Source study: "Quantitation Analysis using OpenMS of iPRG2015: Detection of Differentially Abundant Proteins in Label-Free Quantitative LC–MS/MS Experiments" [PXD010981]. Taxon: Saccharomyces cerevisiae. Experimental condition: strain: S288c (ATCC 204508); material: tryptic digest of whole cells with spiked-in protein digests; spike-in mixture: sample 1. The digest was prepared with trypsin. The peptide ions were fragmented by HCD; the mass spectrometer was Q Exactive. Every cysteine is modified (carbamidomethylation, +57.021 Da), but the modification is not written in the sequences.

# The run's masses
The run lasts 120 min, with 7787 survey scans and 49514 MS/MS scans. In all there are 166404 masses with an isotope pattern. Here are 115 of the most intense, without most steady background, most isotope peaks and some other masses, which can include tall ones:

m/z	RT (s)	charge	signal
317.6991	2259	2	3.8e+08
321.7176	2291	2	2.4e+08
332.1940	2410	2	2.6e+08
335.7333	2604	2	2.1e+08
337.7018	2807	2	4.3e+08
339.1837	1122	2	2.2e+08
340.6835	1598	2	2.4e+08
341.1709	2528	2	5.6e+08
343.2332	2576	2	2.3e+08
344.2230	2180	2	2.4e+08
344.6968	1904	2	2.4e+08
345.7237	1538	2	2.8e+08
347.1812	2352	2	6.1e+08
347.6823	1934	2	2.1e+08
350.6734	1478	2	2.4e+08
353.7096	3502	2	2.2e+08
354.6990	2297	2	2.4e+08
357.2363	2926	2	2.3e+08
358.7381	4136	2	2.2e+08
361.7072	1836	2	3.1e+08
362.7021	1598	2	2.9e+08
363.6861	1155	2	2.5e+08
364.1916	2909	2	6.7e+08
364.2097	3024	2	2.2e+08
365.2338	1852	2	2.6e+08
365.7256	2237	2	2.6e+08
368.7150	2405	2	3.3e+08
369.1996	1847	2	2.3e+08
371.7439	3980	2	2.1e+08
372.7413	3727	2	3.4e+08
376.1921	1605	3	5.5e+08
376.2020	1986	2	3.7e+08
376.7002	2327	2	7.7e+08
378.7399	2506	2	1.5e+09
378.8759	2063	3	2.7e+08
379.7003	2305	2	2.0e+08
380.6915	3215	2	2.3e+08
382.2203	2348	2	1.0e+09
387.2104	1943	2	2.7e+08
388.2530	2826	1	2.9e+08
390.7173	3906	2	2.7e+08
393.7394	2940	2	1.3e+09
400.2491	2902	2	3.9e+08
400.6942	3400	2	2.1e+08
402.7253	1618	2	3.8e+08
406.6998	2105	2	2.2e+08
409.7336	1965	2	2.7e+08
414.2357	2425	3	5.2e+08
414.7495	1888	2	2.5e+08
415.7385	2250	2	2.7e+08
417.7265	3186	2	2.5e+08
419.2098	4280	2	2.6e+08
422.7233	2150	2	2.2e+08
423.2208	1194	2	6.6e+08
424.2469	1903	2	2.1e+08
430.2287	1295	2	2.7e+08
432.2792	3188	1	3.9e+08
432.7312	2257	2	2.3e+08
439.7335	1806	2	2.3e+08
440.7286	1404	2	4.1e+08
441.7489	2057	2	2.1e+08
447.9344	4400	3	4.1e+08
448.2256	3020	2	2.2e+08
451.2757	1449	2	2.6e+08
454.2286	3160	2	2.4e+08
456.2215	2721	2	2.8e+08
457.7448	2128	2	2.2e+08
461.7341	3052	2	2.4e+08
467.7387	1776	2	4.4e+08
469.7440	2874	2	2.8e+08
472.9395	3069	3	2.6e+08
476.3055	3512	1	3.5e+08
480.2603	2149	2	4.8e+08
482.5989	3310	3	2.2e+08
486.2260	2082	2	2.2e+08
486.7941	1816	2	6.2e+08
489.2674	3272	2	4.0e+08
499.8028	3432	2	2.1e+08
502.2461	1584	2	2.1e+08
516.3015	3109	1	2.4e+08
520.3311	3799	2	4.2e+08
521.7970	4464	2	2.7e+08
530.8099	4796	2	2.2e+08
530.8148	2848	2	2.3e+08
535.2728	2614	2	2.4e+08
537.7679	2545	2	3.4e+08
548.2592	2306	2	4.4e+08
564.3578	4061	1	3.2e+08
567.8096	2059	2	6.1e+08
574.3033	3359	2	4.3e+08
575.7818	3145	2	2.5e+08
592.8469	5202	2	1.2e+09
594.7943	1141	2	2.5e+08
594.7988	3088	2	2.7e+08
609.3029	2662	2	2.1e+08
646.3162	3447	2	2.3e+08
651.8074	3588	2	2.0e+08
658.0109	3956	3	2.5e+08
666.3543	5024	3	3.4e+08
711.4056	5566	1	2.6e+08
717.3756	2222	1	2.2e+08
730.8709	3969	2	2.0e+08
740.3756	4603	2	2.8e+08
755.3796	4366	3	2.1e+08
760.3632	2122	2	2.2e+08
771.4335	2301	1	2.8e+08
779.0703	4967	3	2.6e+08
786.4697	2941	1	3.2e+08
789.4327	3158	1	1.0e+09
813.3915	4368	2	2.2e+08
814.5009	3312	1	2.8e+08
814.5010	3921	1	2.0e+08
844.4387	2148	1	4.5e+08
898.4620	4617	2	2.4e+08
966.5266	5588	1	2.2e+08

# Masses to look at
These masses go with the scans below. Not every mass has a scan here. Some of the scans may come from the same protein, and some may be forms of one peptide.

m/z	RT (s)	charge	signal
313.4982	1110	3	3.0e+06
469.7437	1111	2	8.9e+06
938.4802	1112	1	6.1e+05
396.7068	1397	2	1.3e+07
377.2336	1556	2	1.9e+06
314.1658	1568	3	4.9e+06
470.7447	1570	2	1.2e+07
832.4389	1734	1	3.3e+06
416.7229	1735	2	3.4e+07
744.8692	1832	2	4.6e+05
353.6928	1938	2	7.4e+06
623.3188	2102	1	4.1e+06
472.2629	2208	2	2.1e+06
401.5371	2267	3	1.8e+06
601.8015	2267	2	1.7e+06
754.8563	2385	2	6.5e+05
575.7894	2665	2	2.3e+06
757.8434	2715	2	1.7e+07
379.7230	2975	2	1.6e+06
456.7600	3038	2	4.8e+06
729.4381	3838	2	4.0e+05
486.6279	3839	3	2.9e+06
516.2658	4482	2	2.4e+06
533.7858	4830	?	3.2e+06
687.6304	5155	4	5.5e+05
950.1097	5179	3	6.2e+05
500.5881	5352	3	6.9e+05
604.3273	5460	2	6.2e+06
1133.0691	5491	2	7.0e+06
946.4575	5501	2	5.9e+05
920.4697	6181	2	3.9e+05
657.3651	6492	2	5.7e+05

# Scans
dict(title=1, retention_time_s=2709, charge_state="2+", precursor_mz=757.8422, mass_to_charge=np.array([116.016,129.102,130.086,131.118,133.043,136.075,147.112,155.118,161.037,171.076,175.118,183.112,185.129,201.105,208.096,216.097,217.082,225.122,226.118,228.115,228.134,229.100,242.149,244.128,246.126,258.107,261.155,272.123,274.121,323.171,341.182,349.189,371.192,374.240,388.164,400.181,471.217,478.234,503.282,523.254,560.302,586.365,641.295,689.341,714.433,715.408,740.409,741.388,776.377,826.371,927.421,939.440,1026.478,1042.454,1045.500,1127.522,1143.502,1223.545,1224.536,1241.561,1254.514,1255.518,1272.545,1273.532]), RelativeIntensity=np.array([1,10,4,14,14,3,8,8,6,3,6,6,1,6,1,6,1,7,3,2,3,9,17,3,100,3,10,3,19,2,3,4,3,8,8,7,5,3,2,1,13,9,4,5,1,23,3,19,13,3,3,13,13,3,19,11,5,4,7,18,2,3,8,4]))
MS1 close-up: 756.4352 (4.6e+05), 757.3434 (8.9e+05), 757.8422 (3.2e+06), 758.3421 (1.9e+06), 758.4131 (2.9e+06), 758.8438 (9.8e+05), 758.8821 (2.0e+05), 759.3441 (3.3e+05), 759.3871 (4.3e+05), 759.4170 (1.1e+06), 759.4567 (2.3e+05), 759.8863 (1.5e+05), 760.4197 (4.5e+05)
Fragment matches: 147.112 -> y_1 +K | 261.155 -> y_2 +N | 374.240 -> y_3 +L | 503.282 -> y_4 +E | 560.302 -> y_5 +G | 689.341 -> y_6 +E | 776.377 -> y_7 +S | 939.440 -> y_8 +Y | 1026.478 -> y_9 +S | 1127.522 -> y_10 +T | 1241.561 -> y_11 +N | 274.121 -> b_2 +CI | 388.164 -> b_3 +N | 129.102 -> y_1-H2O | 130.086 -> y_1-NH3 | 244.128 -> y_2-NH3 | 1223.545 -> y_11-H2O | 1224.536 -> y_11-NH3 | 133.043 -> a_1 | 246.126 -> a_2 | 216.097 -> NT internal | 217.082 -> SE internal | 228.134 -> IN internal | 136.075 -> imm Y
Best candidate: CINTSYSEGELNK (0.99)
From: Mitochondrial import inner membrane translocase subunit TIM10 (TIM10, P87108)

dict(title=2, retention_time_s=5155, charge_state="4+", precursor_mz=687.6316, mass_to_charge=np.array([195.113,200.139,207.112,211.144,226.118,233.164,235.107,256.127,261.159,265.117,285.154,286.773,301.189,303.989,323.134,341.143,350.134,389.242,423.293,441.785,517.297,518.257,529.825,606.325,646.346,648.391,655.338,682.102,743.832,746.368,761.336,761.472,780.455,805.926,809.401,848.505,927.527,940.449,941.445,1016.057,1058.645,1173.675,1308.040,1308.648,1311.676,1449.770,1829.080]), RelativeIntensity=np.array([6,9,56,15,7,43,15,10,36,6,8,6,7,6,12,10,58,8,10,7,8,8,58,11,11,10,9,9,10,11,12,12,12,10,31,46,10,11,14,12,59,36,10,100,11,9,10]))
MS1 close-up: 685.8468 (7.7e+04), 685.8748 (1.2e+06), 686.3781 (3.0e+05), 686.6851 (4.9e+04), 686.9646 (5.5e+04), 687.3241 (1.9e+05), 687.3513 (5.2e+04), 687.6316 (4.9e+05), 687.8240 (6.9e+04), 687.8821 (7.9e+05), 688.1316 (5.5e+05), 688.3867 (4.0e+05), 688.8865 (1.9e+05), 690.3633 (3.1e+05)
Fragment matches: 389.242 -> y_3 +LEK | 517.297 -> y_4 +Q | 646.346 -> y_5 +E | 809.401 -> y_6 +Y | 940.449 -> y_7 +M | 1308.648 -> y_11 | 1016.057 -> y_18^2 | 261.159 -> b_2 +IF | 927.527 -> b_8 | 518.257 -> y_8-H2O^2 | 233.164 -> a_2 | 256.127 -> PSA internal | 301.189 -> TAK internal | 423.293 -> PIIV internal
Best candidate: IFVDNKPIIVTAKPSALMYEQLEK (0.90)
From: Uncharacterized protein YOL098C (YOL098C, Q12496)
Likely interfering peptide: TTDPLSISTSLIK [z=2] - 648.391 -> y_6 | 761.472 -> y_7 | 848.505 -> y_8 | 1058.645 -> y_10 | 1173.675 -> y_11

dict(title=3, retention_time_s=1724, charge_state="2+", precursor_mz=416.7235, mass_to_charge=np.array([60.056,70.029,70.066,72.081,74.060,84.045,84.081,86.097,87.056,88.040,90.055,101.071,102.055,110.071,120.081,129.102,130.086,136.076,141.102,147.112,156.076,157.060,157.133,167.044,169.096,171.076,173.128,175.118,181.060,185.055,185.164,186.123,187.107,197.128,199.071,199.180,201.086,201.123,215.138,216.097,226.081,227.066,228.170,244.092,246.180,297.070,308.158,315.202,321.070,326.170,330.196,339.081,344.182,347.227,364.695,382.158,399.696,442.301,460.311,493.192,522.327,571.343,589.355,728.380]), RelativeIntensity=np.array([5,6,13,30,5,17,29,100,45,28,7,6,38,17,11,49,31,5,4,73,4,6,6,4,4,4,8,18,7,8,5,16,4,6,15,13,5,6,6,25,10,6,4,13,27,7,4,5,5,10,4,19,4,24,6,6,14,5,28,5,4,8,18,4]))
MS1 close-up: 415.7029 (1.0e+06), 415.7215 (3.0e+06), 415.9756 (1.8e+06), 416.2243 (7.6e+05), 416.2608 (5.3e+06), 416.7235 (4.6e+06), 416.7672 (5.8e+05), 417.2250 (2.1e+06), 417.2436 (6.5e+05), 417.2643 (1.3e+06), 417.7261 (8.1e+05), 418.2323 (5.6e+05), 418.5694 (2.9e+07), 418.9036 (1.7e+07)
Fragment matches: 147.112 -> y_1 +K | 246.180 -> y_2 +V | 347.227 -> y_3 +T | 460.311 -> y_4 +L | 589.355 -> y_5 +E | 244.092 -> b_2 +NE | 129.102 -> y_1-H2O | 130.086 -> y_1-NH3 | 228.170 -> y_2-H2O | 442.301 -> y_4-H2O | 571.343 -> y_5-H2O | 226.081 -> b_2-H2O | 227.066 -> b_2-NH3 | 87.056 -> a_1 | 216.097 -> a_2 | 173.128 -> TV-CO internal | 197.128 -> LT-H2O internal | 201.123 -> TV internal | 215.138 -> LT internal | 326.170 -> ELT-H2O internal | 344.182 -> ELT internal | 72.081 -> imm V | 74.060 -> imm T | 84.045 -> imm E-H2O | 84.081 -> imm K-NH3 | 86.097 -> imm L/I | 102.055 -> imm E
Best candidate: NEELTVK (0.99)
From: Tropomyosin-1 (TPM1, P17536)

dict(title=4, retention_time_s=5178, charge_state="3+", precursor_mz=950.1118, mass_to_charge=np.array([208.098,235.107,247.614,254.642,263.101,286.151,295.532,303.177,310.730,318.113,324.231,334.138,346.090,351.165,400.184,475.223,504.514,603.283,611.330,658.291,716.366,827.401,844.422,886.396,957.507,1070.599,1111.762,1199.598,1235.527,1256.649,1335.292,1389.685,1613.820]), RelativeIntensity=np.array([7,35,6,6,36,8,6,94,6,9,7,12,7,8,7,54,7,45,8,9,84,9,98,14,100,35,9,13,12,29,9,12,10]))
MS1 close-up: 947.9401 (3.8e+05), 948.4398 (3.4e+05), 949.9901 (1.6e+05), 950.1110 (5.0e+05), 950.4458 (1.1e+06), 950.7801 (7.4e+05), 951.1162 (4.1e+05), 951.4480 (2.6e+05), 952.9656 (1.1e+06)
Fragment matches: no assignments
Best candidate: none found

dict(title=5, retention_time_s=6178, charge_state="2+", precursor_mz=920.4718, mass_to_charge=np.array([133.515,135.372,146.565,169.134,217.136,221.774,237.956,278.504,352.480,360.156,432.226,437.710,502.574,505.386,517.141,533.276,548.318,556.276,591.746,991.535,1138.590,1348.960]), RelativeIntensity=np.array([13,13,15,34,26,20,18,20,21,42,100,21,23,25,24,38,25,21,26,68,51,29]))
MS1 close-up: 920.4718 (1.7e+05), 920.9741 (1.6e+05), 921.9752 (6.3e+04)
Fragment matches: 432.226 -> y_4 | 533.276 -> y_5 +T | 991.535 -> y_9 | 1138.590 -> y_10 +F | 360.156 -> b_3 +LMD | 556.276 -> b_5-H2O | 217.136 -> a_2
Best candidate: LMDLTQFPVYVTPMGK (0.90)
From: Pyruvate decarboxylase isozyme 2 (PDC5, P16467)

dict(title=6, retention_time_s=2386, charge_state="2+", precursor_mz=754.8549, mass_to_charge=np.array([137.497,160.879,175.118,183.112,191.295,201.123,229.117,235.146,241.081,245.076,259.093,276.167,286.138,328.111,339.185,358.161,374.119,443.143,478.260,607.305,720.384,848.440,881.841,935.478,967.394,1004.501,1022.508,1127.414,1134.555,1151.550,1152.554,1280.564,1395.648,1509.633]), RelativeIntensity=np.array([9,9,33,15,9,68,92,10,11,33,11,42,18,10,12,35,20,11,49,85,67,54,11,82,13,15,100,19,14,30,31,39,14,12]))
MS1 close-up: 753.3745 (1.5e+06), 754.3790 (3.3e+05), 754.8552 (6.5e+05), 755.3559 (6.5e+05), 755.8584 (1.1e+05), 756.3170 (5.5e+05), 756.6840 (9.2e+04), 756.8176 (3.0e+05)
Fragment matches: 175.118 -> y_1 +R | 276.167 -> y_2 +T | 478.260 -> y_4 +TT | 607.305 -> y_5 +E | 720.384 -> y_6 +L | 848.440 -> y_7 +Q | 935.478 -> y_8 +S | 1022.508 -> y_9 +S | 1151.550 -> y_10 +E | 229.117 -> b_2 +LD | 358.161 -> b_3 +E | 1004.501 -> y_9-H2O | 201.123 -> a_2 | 241.081 -> EE-H2O internal | 245.076 -> DE internal | 259.093 -> EE internal | 374.119 -> DEE internal | 1152.554 -> y_10 M+1
Best candidate: LDEESSQLETTTR (0.99)
From: Protein SRN2 (SRN2, Q99176)

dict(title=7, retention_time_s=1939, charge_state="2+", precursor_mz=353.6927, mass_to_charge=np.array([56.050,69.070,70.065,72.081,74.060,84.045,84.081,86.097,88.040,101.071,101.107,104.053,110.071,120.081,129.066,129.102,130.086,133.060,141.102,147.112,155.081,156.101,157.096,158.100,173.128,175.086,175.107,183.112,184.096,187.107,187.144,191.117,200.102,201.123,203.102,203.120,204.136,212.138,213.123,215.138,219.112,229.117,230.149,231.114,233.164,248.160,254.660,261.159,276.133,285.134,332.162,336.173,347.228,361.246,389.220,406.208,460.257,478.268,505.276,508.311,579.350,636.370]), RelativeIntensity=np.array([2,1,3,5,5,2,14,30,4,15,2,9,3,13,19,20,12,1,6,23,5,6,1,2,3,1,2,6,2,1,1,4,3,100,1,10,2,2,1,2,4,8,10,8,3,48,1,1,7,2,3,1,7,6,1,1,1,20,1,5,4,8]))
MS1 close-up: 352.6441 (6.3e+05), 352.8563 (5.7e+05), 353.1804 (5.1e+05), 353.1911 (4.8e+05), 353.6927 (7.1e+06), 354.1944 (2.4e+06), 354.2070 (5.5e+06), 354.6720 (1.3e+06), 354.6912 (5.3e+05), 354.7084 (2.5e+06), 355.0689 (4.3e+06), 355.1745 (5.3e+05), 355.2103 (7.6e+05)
Fragment matches: no assignments
Best candidate: none found

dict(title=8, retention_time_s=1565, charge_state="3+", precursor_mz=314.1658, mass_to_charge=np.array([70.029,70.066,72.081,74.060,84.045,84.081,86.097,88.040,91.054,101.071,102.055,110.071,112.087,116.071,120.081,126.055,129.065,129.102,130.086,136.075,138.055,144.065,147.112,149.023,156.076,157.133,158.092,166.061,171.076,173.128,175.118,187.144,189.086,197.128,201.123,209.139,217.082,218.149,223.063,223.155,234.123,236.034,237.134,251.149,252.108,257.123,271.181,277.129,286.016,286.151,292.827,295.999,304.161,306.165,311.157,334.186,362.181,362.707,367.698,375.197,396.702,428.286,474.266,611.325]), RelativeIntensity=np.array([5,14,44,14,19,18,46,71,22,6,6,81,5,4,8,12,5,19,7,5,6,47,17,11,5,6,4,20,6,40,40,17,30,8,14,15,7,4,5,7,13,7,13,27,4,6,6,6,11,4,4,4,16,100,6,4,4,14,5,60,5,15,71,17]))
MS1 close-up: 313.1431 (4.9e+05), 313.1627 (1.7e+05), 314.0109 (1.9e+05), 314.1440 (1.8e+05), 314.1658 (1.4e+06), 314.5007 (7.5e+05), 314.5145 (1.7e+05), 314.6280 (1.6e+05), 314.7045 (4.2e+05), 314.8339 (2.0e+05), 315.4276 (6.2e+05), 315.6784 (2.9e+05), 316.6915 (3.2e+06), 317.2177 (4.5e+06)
Fragment matches: 175.118 -> y_1 +R | 304.161 -> y_2 +E | 375.197 -> y_3 +A | 474.266 -> y_4 +V | 611.325 -> y_5 +H | 306.165 -> y_5^2 | 362.707 -> y_6^2 +I | 217.082 -> b_2 +DT | 158.092 -> y_1-NH3 | 286.151 -> y_2-H2O | 88.040 -> a_1 | 189.086 -> a_2 | 209.139 -> HV-CO internal | 223.155 -> IH-CO internal | 237.134 -> HV internal | 251.149 -> IH internal | 72.081 -> imm V | 74.060 -> imm T | 84.045 -> imm E-H2O | 86.097 -> imm L/I | 102.055 -> imm E | 110.071 -> imm H | 112.087 -> imm R-NH3
Best candidate: DTIHVAER (0.99)
From: Inorganic phosphate transporter PHO84 (PHO84, P25297)

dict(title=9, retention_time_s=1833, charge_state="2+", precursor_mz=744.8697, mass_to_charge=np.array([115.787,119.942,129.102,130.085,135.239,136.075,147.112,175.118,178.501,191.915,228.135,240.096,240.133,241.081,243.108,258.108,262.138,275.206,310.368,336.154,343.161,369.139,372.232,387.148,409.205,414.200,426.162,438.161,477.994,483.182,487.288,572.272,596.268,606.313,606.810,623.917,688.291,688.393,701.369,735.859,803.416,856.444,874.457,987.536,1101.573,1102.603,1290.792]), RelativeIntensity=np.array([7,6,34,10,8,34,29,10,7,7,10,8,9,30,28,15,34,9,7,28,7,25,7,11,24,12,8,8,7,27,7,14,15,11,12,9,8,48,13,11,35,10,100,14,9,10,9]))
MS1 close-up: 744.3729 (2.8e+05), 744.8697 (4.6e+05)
Fragment matches: 147.112 -> y_1 +K | 275.206 -> y_2 +K | 688.393 -> y_6 | 803.416 -> y_7 +D | 874.457 -> y_8 +A | 987.536 -> y_9 +I | 1101.573 -> y_10 +N | 387.148 -> b_3 +EEQ | 129.102 -> y_1-H2O | 130.085 -> y_1-NH3 | 856.444 -> y_8-H2O | 606.313 -> y_11-H2O^2 | 606.810 -> y_11-NH3^2 | 241.081 -> b_2-H2O | 369.139 -> b_3-H2O | 483.182 -> b_4-H2O | 596.268 -> b_5-H2O | 735.859 -> p-NH3^2 | 228.135 -> NI internal | 240.096 -> EQ-H2O internal | 243.108 -> QN internal | 258.108 -> EQ internal | 343.161 -> ADGV internal
Best candidate: EEQNIADGVEQKK via the M+1 peak (0.98)
From: Protein ZEO1 (ZEO1, Q08245)

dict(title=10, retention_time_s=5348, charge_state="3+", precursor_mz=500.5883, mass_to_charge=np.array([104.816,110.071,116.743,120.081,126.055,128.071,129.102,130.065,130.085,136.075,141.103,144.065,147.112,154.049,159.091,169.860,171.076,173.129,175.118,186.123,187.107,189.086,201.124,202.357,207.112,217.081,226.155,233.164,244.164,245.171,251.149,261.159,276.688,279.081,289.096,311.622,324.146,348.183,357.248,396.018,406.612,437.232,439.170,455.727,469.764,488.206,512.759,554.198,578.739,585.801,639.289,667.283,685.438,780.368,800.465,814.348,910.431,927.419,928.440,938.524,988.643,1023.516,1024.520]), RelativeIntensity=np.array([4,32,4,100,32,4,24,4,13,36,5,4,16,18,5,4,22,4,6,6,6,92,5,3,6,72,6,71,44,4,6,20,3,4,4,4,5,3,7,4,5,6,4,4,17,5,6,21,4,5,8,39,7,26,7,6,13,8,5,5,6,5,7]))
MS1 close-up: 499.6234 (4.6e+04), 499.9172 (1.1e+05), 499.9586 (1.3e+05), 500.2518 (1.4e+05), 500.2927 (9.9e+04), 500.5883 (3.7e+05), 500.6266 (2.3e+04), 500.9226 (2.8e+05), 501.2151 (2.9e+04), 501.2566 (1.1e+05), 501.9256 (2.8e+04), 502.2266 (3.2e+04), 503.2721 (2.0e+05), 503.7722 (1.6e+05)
Fragment matches: 147.112 -> y_1 +K | 244.164 -> y_2 +P | 357.248 -> y_3 +I | 910.431 -> y_7 | 455.727 -> y_7^2 | 1023.516 -> y_8 +L | 585.801 -> y_9^2 +F | 217.081 -> b_2 +SE | 129.102 -> y_1-H2O | 130.085 -> y_1-NH3 | 226.155 -> y_2-H2O | 189.086 -> a_2 | 233.164 -> LF-CO internal | 251.149 -> HI internal | 261.159 -> LF internal | 324.146 -> WH internal | 439.170 -> DWH internal | 554.198 -> DDWH internal | 110.071 -> imm H | 120.081 -> imm F | 159.091 -> imm W
Best candidate: SELFLDDWHIPK (0.99)
From: Chromatin structure-remodeling complex subunit RSC4 (RSC4, Q02206)

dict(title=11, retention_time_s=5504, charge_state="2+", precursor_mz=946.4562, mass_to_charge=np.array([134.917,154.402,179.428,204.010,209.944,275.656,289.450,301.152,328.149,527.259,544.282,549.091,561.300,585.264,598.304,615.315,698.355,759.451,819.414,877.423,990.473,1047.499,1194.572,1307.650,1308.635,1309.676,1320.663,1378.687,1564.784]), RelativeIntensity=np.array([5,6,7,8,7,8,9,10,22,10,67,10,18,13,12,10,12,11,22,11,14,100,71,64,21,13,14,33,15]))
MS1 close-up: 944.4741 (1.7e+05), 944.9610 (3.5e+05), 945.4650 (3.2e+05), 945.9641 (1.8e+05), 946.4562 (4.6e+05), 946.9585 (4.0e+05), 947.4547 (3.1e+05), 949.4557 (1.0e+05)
Fragment matches: 544.282 -> y_5 | 615.315 -> y_6 +A | 819.414 -> y_8 +GF | 990.473 -> y_10 +NG | 1047.499 -> y_11 +G | 1194.572 -> y_12 +F | 1307.650 -> y_13 +L | 1378.687 -> y_14 +A | 1564.784 -> y_15 +W | 328.149 -> b_3 +TPE | 585.264 -> b_5 +WA | 698.355 -> b_6 +L | 527.259 -> y_5-NH3 | 598.304 -> y_6-NH3
Best candidate: TPEWALFGNGGFAPGNTR (0.99)
From: S-adenosyl-L-methionine-dependent tRNA 4-demethylwyosine synthase (TYW1, Q08960)

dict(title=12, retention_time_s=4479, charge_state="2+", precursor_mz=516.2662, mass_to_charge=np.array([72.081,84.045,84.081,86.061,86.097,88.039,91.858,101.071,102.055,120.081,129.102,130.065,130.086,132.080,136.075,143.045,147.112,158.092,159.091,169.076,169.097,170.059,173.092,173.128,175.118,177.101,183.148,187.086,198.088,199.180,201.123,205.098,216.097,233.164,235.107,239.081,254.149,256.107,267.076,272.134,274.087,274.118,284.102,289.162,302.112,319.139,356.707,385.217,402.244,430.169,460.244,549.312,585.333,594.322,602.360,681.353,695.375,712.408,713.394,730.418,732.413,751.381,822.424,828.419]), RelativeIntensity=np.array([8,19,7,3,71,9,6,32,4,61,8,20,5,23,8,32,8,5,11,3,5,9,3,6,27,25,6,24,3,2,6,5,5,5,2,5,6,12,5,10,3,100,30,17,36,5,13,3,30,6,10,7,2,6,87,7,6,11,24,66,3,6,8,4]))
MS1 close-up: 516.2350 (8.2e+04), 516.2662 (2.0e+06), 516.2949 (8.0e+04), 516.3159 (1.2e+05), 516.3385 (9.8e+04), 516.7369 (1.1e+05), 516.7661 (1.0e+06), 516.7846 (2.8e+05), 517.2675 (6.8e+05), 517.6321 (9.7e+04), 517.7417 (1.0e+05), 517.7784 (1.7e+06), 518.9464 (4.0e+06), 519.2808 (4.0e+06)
Fragment matches: 175.118 -> y_1 +R | 289.162 -> y_2 +N | 402.244 -> y_3 +L | 602.360 -> y_5 +SL | 730.418 -> y_6 +Q | 302.112 -> b_2 +DW | 430.169 -> b_3 +Q | 158.092 -> y_1-NH3 | 272.134 -> y_2-NH3 | 385.217 -> y_3-NH3 | 585.333 -> y_5-NH3 | 712.408 -> y_6-H2O | 713.394 -> y_6-NH3 | 356.707 -> y_6-H2O^2 | 284.102 -> b_2-H2O | 88.039 -> a_1 | 274.118 -> a_2 | 173.128 -> SL-CO internal | 198.088 -> QS-H2O internal | 201.123 -> SL internal | 216.097 -> QS internal | 84.045 -> imm Q-NH3 | 86.097 -> imm L/I | 101.071 -> imm Q | 159.091 -> imm W
Best candidate: DWQSLLNR (0.99)
From: Uncharacterized protein YOL098C (YOL098C, Q12496)

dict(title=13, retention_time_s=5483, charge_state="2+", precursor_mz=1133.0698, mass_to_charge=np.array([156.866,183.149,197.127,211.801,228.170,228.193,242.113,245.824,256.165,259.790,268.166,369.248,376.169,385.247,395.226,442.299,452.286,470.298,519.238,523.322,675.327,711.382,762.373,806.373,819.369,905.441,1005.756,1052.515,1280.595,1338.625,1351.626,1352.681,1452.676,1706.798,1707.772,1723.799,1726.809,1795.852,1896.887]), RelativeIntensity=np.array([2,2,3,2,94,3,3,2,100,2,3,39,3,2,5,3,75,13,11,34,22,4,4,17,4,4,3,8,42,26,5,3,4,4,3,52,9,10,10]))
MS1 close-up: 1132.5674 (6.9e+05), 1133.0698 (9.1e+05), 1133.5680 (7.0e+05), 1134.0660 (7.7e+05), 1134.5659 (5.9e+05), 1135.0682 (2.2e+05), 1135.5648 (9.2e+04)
Fragment matches: no assignments
Best candidate: none found

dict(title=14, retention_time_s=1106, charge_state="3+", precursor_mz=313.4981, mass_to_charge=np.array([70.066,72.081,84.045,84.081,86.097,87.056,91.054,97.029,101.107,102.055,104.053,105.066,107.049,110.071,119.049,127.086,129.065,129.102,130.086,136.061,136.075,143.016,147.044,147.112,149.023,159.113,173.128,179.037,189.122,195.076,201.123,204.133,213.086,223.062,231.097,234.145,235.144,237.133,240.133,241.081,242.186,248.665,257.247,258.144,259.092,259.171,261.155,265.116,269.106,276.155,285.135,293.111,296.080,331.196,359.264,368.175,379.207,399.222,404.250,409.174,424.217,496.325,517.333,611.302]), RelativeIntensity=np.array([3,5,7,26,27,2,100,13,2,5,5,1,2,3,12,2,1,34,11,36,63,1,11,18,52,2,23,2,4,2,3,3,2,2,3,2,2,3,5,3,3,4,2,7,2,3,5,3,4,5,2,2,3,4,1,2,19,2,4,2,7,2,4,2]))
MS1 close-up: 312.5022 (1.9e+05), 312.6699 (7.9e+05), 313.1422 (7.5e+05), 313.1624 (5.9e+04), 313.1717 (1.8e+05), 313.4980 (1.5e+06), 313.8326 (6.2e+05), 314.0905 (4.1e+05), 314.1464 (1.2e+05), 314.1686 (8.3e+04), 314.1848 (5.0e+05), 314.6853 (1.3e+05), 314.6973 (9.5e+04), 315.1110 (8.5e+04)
Fragment matches: 147.112 -> y_1 +K | 276.155 -> y_2 +E | 404.250 -> y_3 +K | 517.333 -> y_4 +L | 259.171 -> y_4^2 | 293.111 -> b_2 +YE | 129.102 -> y_1-H2O | 130.086 -> y_1-NH3 | 258.144 -> y_2-H2O | 379.207 -> y_6-H2O^2 | 265.116 -> a_2 | 84.045 -> imm E-H2O | 84.081 -> imm K-NH3 | 86.097 -> imm L/I | 101.107 -> imm K | 102.055 -> imm E | 136.075 -> imm Y
Best candidate: YEELKEK (0.99)
From: Tropomyosin-1 (TPM1, P17536) (or a close relative)

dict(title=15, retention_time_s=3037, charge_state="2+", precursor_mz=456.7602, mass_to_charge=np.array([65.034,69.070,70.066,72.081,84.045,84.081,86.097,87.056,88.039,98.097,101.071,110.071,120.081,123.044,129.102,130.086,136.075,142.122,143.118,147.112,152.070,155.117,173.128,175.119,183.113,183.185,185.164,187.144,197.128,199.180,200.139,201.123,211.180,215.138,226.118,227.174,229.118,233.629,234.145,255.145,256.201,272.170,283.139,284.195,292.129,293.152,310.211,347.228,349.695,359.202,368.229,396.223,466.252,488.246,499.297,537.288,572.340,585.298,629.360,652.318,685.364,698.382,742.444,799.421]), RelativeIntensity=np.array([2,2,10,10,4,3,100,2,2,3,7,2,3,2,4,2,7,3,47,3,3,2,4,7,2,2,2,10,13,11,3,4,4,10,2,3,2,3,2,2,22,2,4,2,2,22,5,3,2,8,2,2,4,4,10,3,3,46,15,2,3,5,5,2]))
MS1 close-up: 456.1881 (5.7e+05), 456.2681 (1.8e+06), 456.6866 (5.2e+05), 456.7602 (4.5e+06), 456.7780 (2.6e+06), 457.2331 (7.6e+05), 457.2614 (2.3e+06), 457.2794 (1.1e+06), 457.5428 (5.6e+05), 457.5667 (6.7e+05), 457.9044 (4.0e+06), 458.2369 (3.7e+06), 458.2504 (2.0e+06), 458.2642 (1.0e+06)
Fragment matches: 175.119 -> y_1 +R | 272.170 -> y_2 +P | 359.202 -> y_3 +S | 488.246 -> y_4 +E | 585.298 -> y_5 +P | 293.152 -> y_5^2 | 698.382 -> y_6 +I | 349.695 -> y_6^2 | 215.138 -> b_2 +LT | 255.145 -> y_2-NH3 | 197.128 -> b_2-H2O | 310.211 -> b_3-H2O | 187.144 -> a_2 | 70.066 -> imm P | 84.045 -> imm E-H2O | 86.097 -> imm L/I
Best candidate: LTIPESPR (0.99)
From: Inorganic phosphate transporter PHO84 (PHO84, P25297)

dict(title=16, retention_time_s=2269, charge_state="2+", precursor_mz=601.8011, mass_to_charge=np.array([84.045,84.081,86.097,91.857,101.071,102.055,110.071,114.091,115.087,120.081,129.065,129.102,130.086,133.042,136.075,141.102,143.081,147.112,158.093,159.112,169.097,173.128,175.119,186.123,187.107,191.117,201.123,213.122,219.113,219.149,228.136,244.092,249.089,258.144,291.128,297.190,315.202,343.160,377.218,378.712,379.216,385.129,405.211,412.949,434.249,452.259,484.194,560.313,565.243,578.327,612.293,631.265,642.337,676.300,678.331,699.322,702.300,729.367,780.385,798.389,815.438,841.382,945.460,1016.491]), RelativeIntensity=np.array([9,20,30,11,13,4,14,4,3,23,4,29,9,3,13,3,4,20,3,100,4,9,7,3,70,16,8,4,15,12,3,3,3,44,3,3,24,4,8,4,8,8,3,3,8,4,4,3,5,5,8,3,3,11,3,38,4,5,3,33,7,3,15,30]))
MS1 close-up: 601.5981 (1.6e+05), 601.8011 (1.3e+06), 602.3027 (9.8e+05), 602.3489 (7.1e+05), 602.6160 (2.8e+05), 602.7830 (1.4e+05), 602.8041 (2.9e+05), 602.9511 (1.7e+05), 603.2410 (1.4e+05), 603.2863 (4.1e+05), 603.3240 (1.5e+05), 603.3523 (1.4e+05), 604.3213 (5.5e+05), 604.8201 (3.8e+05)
Fragment matches: 147.112 -> y_1 +K | 315.202 -> y_3 +PA | 452.259 -> y_4 +H | 612.293 -> y_5 +C | 699.322 -> y_6 +S | 798.389 -> y_7 +V | 945.460 -> y_8 +F | 1016.491 -> y_9 +A | 187.107 -> b_2 +SV | 258.144 -> b_3 +A | 405.211 -> b_4 +F | 129.102 -> y_1-H2O | 130.086 -> y_1-NH3 | 201.123 -> y_2-NH3 | 297.190 -> y_3-H2O | 434.249 -> y_4-H2O | 780.385 -> y_7-H2O | 169.097 -> b_2-H2O | 159.112 -> a_2 | 377.218 -> a_4 | 191.117 -> AF-CO internal | 219.113 -> AF internal | 385.129 -> SCH internal | 484.194 -> VSCH internal | 84.081 -> imm K-NH3 | 110.071 -> imm H | 120.081 -> imm F | 133.042 -> imm C(cam)
Best candidate: SVAFVSCHPAK (0.99)
From: Uncharacterized protein YOL098C (YOL098C, Q12496)

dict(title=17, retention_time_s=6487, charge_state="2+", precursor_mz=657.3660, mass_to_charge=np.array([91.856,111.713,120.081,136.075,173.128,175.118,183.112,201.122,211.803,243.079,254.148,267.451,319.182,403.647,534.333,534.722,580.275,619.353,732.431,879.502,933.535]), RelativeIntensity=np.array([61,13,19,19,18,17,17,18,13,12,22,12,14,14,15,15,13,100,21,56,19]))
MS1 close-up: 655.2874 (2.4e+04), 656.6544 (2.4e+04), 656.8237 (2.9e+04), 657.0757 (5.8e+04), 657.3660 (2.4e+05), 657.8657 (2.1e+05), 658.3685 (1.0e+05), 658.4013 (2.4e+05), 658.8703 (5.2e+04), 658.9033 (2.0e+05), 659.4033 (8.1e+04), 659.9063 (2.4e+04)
Fragment matches: 175.118 -> y_1 +R | 619.353 -> y_5 | 732.431 -> y_6 +L | 879.502 -> y_7 +F | 201.122 -> b_2 +LS | 183.112 -> b_2-H2O | 254.148 -> b_3-H2O | 173.128 -> a_2 | 120.081 -> imm F | 136.075 -> imm Y
Best candidate: LSAYFLPFLSR (0.99)
From: Alpha-1,3-mannosyltransferase MNT3 (MNT3, P40549)

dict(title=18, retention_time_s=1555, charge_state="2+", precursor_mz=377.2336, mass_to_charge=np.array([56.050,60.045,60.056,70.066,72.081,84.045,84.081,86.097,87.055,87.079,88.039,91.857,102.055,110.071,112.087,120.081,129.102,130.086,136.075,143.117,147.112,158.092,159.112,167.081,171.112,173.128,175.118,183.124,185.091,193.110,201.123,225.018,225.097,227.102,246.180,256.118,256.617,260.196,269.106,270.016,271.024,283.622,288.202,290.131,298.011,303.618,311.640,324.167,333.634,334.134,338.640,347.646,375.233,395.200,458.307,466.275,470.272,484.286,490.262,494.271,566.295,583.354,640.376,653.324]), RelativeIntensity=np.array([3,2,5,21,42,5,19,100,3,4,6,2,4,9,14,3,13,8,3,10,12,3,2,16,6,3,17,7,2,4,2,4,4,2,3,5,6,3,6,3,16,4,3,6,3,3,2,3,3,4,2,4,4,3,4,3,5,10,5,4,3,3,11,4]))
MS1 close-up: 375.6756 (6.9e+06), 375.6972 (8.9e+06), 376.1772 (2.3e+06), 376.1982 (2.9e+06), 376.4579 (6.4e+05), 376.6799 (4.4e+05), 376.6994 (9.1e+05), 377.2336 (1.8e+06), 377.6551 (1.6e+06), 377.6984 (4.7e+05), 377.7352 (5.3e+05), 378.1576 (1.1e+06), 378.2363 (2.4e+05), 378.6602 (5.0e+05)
Fragment matches: 147.112 -> y_1 +K | 246.180 -> y_2 +V | 470.272 -> y_4 +SH | 583.354 -> y_5 +I | 640.376 -> y_6 +G | 171.112 -> b_2 +LG | 129.102 -> y_1-H2O | 130.086 -> y_1-NH3 | 143.117 -> a_2 | 173.128 -> IS-CO internal | 201.123 -> IS internal | 225.097 -> SH internal | 324.167 -> SHV internal | 395.200 -> GISH internal | 60.045 -> imm S | 72.081 -> imm V | 84.081 -> imm K-NH3 | 86.097 -> imm L/I | 110.071 -> imm H
Best candidate: LGISHVK (0.98)
From: Vesicular-fusion protein SEC18 (SEC18, P18759)

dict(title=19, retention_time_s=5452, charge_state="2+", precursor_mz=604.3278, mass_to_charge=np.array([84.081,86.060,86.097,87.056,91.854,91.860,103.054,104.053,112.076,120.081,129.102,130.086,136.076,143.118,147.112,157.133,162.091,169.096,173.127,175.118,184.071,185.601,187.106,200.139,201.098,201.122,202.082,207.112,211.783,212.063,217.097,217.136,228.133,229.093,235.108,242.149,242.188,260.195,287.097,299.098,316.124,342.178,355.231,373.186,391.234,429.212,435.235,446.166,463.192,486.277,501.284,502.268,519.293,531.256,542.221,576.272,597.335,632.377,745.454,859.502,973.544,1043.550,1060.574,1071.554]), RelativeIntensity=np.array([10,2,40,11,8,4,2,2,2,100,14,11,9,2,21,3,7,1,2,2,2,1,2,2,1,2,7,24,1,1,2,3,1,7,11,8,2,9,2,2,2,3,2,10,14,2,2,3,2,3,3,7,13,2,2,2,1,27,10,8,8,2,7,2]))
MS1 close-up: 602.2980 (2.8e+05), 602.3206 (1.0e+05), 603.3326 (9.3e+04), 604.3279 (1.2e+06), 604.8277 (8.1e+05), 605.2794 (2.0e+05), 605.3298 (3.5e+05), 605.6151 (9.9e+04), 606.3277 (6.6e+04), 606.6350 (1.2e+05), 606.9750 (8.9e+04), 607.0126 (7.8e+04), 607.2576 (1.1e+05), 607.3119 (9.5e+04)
Fragment matches: 147.112 -> y_1 +K | 260.195 -> y_2 +L | 391.234 -> y_3 +M | 519.293 -> y_4 +Q | 632.377 -> y_5 +L | 745.454 -> y_6 +I | 859.502 -> y_7 +N | 973.544 -> y_8 +N | 1060.574 -> y_9 +S | 235.108 -> b_2 +FS | 463.192 -> b_4 +NN | 576.272 -> b_5 +I | 129.102 -> y_1-H2O | 130.086 -> y_1-NH3 | 501.284 -> y_4-H2O | 502.268 -> y_4-NH3 | 1043.550 -> y_9-NH3 | 217.097 -> b_2-H2O | 446.166 -> b_4-NH3 | 207.112 -> a_2 | 184.071 -> SN-H2O internal | 200.139 -> NI-CO internal | 201.098 -> NN-CO internal | 202.082 -> SN internal | 228.133 -> NI internal | 229.093 -> NN internal | 242.149 -> LQ internal | 316.124 -> SNN internal | 342.178 -> NNI internal | 355.231 -> ILQ internal | 373.186 -> LQM internal | 84.081 -> imm K-NH3 | 86.097 -> imm L/I | 87.056 -> imm N | 104.053 -> imm M | 120.081 -> imm F
Best candidate: FSNNILQMLK (0.99)
From: Vesicular-fusion protein SEC18 (SEC18, P18759)

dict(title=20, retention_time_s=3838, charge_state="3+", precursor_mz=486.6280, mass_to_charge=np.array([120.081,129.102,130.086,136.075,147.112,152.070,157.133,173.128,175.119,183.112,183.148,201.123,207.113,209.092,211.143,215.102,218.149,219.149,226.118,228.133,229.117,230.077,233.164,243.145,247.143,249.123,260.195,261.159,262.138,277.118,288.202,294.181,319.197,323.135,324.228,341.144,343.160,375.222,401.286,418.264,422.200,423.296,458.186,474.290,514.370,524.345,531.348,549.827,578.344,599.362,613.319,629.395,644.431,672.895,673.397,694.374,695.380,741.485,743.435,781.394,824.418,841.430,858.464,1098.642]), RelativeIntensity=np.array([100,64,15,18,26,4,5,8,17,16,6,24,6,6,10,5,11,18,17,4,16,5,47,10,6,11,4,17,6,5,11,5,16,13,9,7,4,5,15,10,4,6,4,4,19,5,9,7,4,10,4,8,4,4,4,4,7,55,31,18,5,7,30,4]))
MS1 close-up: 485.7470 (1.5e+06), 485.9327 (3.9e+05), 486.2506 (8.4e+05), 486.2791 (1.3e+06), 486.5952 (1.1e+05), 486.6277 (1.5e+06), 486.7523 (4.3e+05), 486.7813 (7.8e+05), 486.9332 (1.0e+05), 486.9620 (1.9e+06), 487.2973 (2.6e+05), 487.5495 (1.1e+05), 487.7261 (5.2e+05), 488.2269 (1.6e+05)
Fragment matches: 147.112 -> y_1 +K | 218.149 -> y_2 +A | 319.197 -> y_3 +T | 418.264 -> y_4 +V | 531.348 -> y_5 +I | 644.431 -> y_6 +I | 741.485 -> y_7 +P | 1098.642 -> y_10 +DNK | 549.827 -> y_10^2 | 599.362 -> y_11^2 +V | 672.895 -> y_12^2 +F | 261.159 -> b_2 +IF | 129.102 -> y_1-H2O | 130.086 -> y_1-NH3 | 201.123 -> y_2-NH3 | 243.145 -> b_2-H2O | 233.164 -> a_2 | 183.148 -> PI-CO internal | 211.143 -> PI internal | 215.102 -> VD internal | 219.149 -> FV-CO internal | 230.077 -> DN internal | 247.143 -> FV internal | 324.228 -> PII internal | 423.296 -> PIIV internal | 524.345 -> PIIVT internal | 120.081 -> imm F | 673.397 -> y_12^2 M+1
Best candidate: IFVDNKPIIVTAK (0.99)
From: Uncharacterized protein YOL098C (YOL098C, Q12496)

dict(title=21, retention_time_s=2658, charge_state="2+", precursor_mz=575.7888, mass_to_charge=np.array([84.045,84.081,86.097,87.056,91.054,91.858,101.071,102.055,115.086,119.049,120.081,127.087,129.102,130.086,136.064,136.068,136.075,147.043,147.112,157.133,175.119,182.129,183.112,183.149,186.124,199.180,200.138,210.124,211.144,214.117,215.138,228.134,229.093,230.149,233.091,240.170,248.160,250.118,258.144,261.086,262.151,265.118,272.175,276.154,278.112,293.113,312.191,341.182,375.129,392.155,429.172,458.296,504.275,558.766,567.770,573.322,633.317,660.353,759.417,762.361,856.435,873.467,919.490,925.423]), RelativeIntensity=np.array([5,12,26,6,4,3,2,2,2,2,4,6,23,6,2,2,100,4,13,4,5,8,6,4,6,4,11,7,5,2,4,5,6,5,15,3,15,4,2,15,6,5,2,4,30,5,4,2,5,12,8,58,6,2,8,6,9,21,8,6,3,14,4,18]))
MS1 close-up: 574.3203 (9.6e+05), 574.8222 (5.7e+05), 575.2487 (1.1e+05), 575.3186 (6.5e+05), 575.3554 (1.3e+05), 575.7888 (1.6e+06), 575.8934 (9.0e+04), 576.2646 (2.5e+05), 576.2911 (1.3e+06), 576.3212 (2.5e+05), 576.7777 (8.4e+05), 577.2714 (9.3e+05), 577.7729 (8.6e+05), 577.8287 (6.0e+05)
Fragment matches: 147.112 -> y_1 +K | 248.160 -> y_2 +T | 458.296 -> y_4 +PL | 573.322 -> y_5 +D | 660.353 -> y_6 +S | 759.417 -> y_7 +V | 873.467 -> y_8 +N | 278.112 -> b_2 +YN | 392.155 -> b_3 +N | 129.102 -> y_1-H2O | 130.086 -> y_1-NH3 | 230.149 -> y_2-H2O | 856.435 -> y_8-NH3 | 261.086 -> b_2-NH3 | 375.129 -> b_3-NH3 | 250.118 -> a_2 | 183.149 -> PL-CO internal | 186.124 -> NV-CO internal | 211.144 -> PL internal | 214.117 -> NV internal | 215.138 -> LT internal | 229.093 -> NN internal | 312.191 -> PLT internal | 84.081 -> imm K-NH3 | 86.097 -> imm L/I | 87.056 -> imm N | 136.075 -> imm Y
Best candidate: YNNVSDPLTK (0.99)
From: Uncharacterized protein YOL098C (YOL098C, Q12496)

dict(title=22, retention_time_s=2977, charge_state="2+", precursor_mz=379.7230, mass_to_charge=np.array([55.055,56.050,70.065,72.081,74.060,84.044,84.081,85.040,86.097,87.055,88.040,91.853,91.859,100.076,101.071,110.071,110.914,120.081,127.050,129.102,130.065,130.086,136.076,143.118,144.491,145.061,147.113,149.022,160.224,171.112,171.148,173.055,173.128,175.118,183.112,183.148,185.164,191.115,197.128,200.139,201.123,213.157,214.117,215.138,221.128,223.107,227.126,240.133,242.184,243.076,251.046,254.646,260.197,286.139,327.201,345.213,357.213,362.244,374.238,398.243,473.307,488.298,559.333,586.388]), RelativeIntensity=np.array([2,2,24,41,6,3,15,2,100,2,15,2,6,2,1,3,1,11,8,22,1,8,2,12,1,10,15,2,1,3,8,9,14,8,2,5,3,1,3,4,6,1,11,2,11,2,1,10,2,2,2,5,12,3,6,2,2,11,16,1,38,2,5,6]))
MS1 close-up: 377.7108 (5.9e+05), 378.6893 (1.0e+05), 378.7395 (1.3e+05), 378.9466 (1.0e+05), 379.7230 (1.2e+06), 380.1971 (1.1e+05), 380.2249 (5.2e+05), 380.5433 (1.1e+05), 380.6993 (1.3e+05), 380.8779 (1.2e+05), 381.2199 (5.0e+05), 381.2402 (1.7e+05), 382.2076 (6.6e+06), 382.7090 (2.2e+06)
Fragment matches: 147.113 -> y_1 +K | 260.197 -> y_2 +L | 374.238 -> y_3 +N | 473.307 -> y_4 +V | 586.388 -> y_5 +L | 173.055 -> b_2 +DG | 286.139 -> b_3 +L | 129.102 -> y_1-H2O | 130.086 -> y_1-NH3 | 242.184 -> y_2-H2O | 357.213 -> y_3-NH3 | 88.040 -> a_1 | 145.061 -> a_2 | 143.118 -> GL-CO internal | 171.112 -> GL internal | 185.164 -> LV-CO internal | 213.157 -> LV internal | 214.117 -> VN internal | 327.201 -> LVN internal | 72.081 -> imm V | 84.081 -> imm K-NH3 | 86.097 -> imm L/I | 87.055 -> imm N
Best candidate: DGLVNLK (0.99)
From: Vesicular-fusion protein SEC18 (SEC18, P18759)

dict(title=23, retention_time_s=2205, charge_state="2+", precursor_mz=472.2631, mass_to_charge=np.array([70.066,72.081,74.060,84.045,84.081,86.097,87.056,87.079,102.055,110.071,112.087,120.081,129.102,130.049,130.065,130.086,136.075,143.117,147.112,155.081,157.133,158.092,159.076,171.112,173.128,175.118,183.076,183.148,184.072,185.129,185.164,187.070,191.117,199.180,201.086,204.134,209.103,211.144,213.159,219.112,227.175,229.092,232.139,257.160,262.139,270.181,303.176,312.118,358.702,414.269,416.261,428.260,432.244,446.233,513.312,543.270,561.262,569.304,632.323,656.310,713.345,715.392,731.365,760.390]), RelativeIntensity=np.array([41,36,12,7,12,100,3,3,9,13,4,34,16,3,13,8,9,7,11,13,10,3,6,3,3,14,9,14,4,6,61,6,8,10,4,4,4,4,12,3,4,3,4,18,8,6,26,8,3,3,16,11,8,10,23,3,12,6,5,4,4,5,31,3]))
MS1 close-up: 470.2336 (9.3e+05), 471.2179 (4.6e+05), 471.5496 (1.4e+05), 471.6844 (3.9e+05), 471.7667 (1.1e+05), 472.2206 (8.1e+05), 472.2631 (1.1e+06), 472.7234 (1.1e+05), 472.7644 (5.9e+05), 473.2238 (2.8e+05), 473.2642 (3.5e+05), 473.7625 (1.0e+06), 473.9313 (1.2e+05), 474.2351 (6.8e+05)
Fragment matches: 147.112 -> y_1 +K | 446.233 -> y_5 | 561.262 -> y_6 +D | 731.365 -> y_8 +GI | 213.159 -> b_2 +VI | 270.181 -> b_3 +G | 129.102 -> y_1-H2O | 130.086 -> y_1-NH3 | 185.164 -> a_2 | 229.092 -> GGN internal | 72.081 -> imm V | 84.081 -> imm K-NH3 | 86.097 -> imm L/I | 87.056 -> imm N
Best candidate: VIGIDGGNAK (0.99)
From: Alcohol dehydrogenase 5 (ADH5, P38113)

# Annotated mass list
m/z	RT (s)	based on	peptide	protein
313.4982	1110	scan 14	YEELKEK	TPM1 (or a close relative)
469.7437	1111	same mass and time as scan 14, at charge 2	YEELKEK	TPM1 (or a close relative)
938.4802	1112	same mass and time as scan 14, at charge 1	YEELKEK	TPM1 (or a close relative)
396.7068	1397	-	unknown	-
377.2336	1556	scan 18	LGISHVK	SEC18
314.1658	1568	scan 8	DTIHVAER	PHO84
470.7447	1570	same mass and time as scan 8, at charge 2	DTIHVAER	PHO84
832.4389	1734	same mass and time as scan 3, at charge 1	NEELTVK	TPM1
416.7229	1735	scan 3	NEELTVK	TPM1
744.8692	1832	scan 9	EEQNIADGVEQKK via the M+1 peak	ZEO1
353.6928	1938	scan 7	unknown	-
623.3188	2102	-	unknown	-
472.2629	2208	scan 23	VIGIDGGNAK	ADH5
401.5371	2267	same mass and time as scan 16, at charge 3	SVAFVSCHPAK	YOL098C
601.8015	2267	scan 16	SVAFVSCHPAK	YOL098C
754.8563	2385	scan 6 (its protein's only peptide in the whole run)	LDEESSQLETTTR	SRN2 (rests on one peptide)
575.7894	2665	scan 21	YNNVSDPLTK	YOL098C
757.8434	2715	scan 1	CINTSYSEGELNK	TIM10
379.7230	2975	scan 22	DGLVNLK	SEC18
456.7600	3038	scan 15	LTIPESPR	PHO84
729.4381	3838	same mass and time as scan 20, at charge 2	IFVDNKPIIVTAK	YOL098C
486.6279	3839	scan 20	IFVDNKPIIVTAK	YOL098C
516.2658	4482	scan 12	DWQSLLNR	YOL098C
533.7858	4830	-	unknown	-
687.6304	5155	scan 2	IFVDNKPIIVTAKPSALMYEQLEK	YOL098C
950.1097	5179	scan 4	unknown	-
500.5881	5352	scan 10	SELFLDDWHIPK	RSC4
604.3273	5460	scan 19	FSNNILQMLK	SEC18
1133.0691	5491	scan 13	unknown	-
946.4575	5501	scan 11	TPEWALFGNGGFAPGNTR	TYW1
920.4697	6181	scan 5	LMDLTQFPVYVTPMGK	PDC5
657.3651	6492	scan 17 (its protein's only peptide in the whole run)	LSAYFLPFLSR	MNT3 (rests on one peptide)

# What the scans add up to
- Scans 2, 12, 16, 20 and 21: 5 peptides of Uncharacterized protein YOL098C (YOL098C, Q12496). These scans cover residues 435-466, 535-544 and 992-1002 of its 1037 residues.
- Scans 3 and 14: 2 peptides of Tropomyosin-1 (TPM1, P17536). These scans cover residues 22-28 and 175-181 of its 199 residues. 1 of the peptides could also come from a close relative.
- Scans 8 and 15: 2 peptides of Inorganic phosphate transporter PHO84 (PHO84, P25297). These scans cover residues 7-14 and 268-275 of its 587 residues.
- Scans 18, 19 and 22: 3 peptides of Vesicular-fusion protein SEC18 (SEC18, P18759). These scans cover residues 211-217, 269-275 and 639-648 of its 758 residues.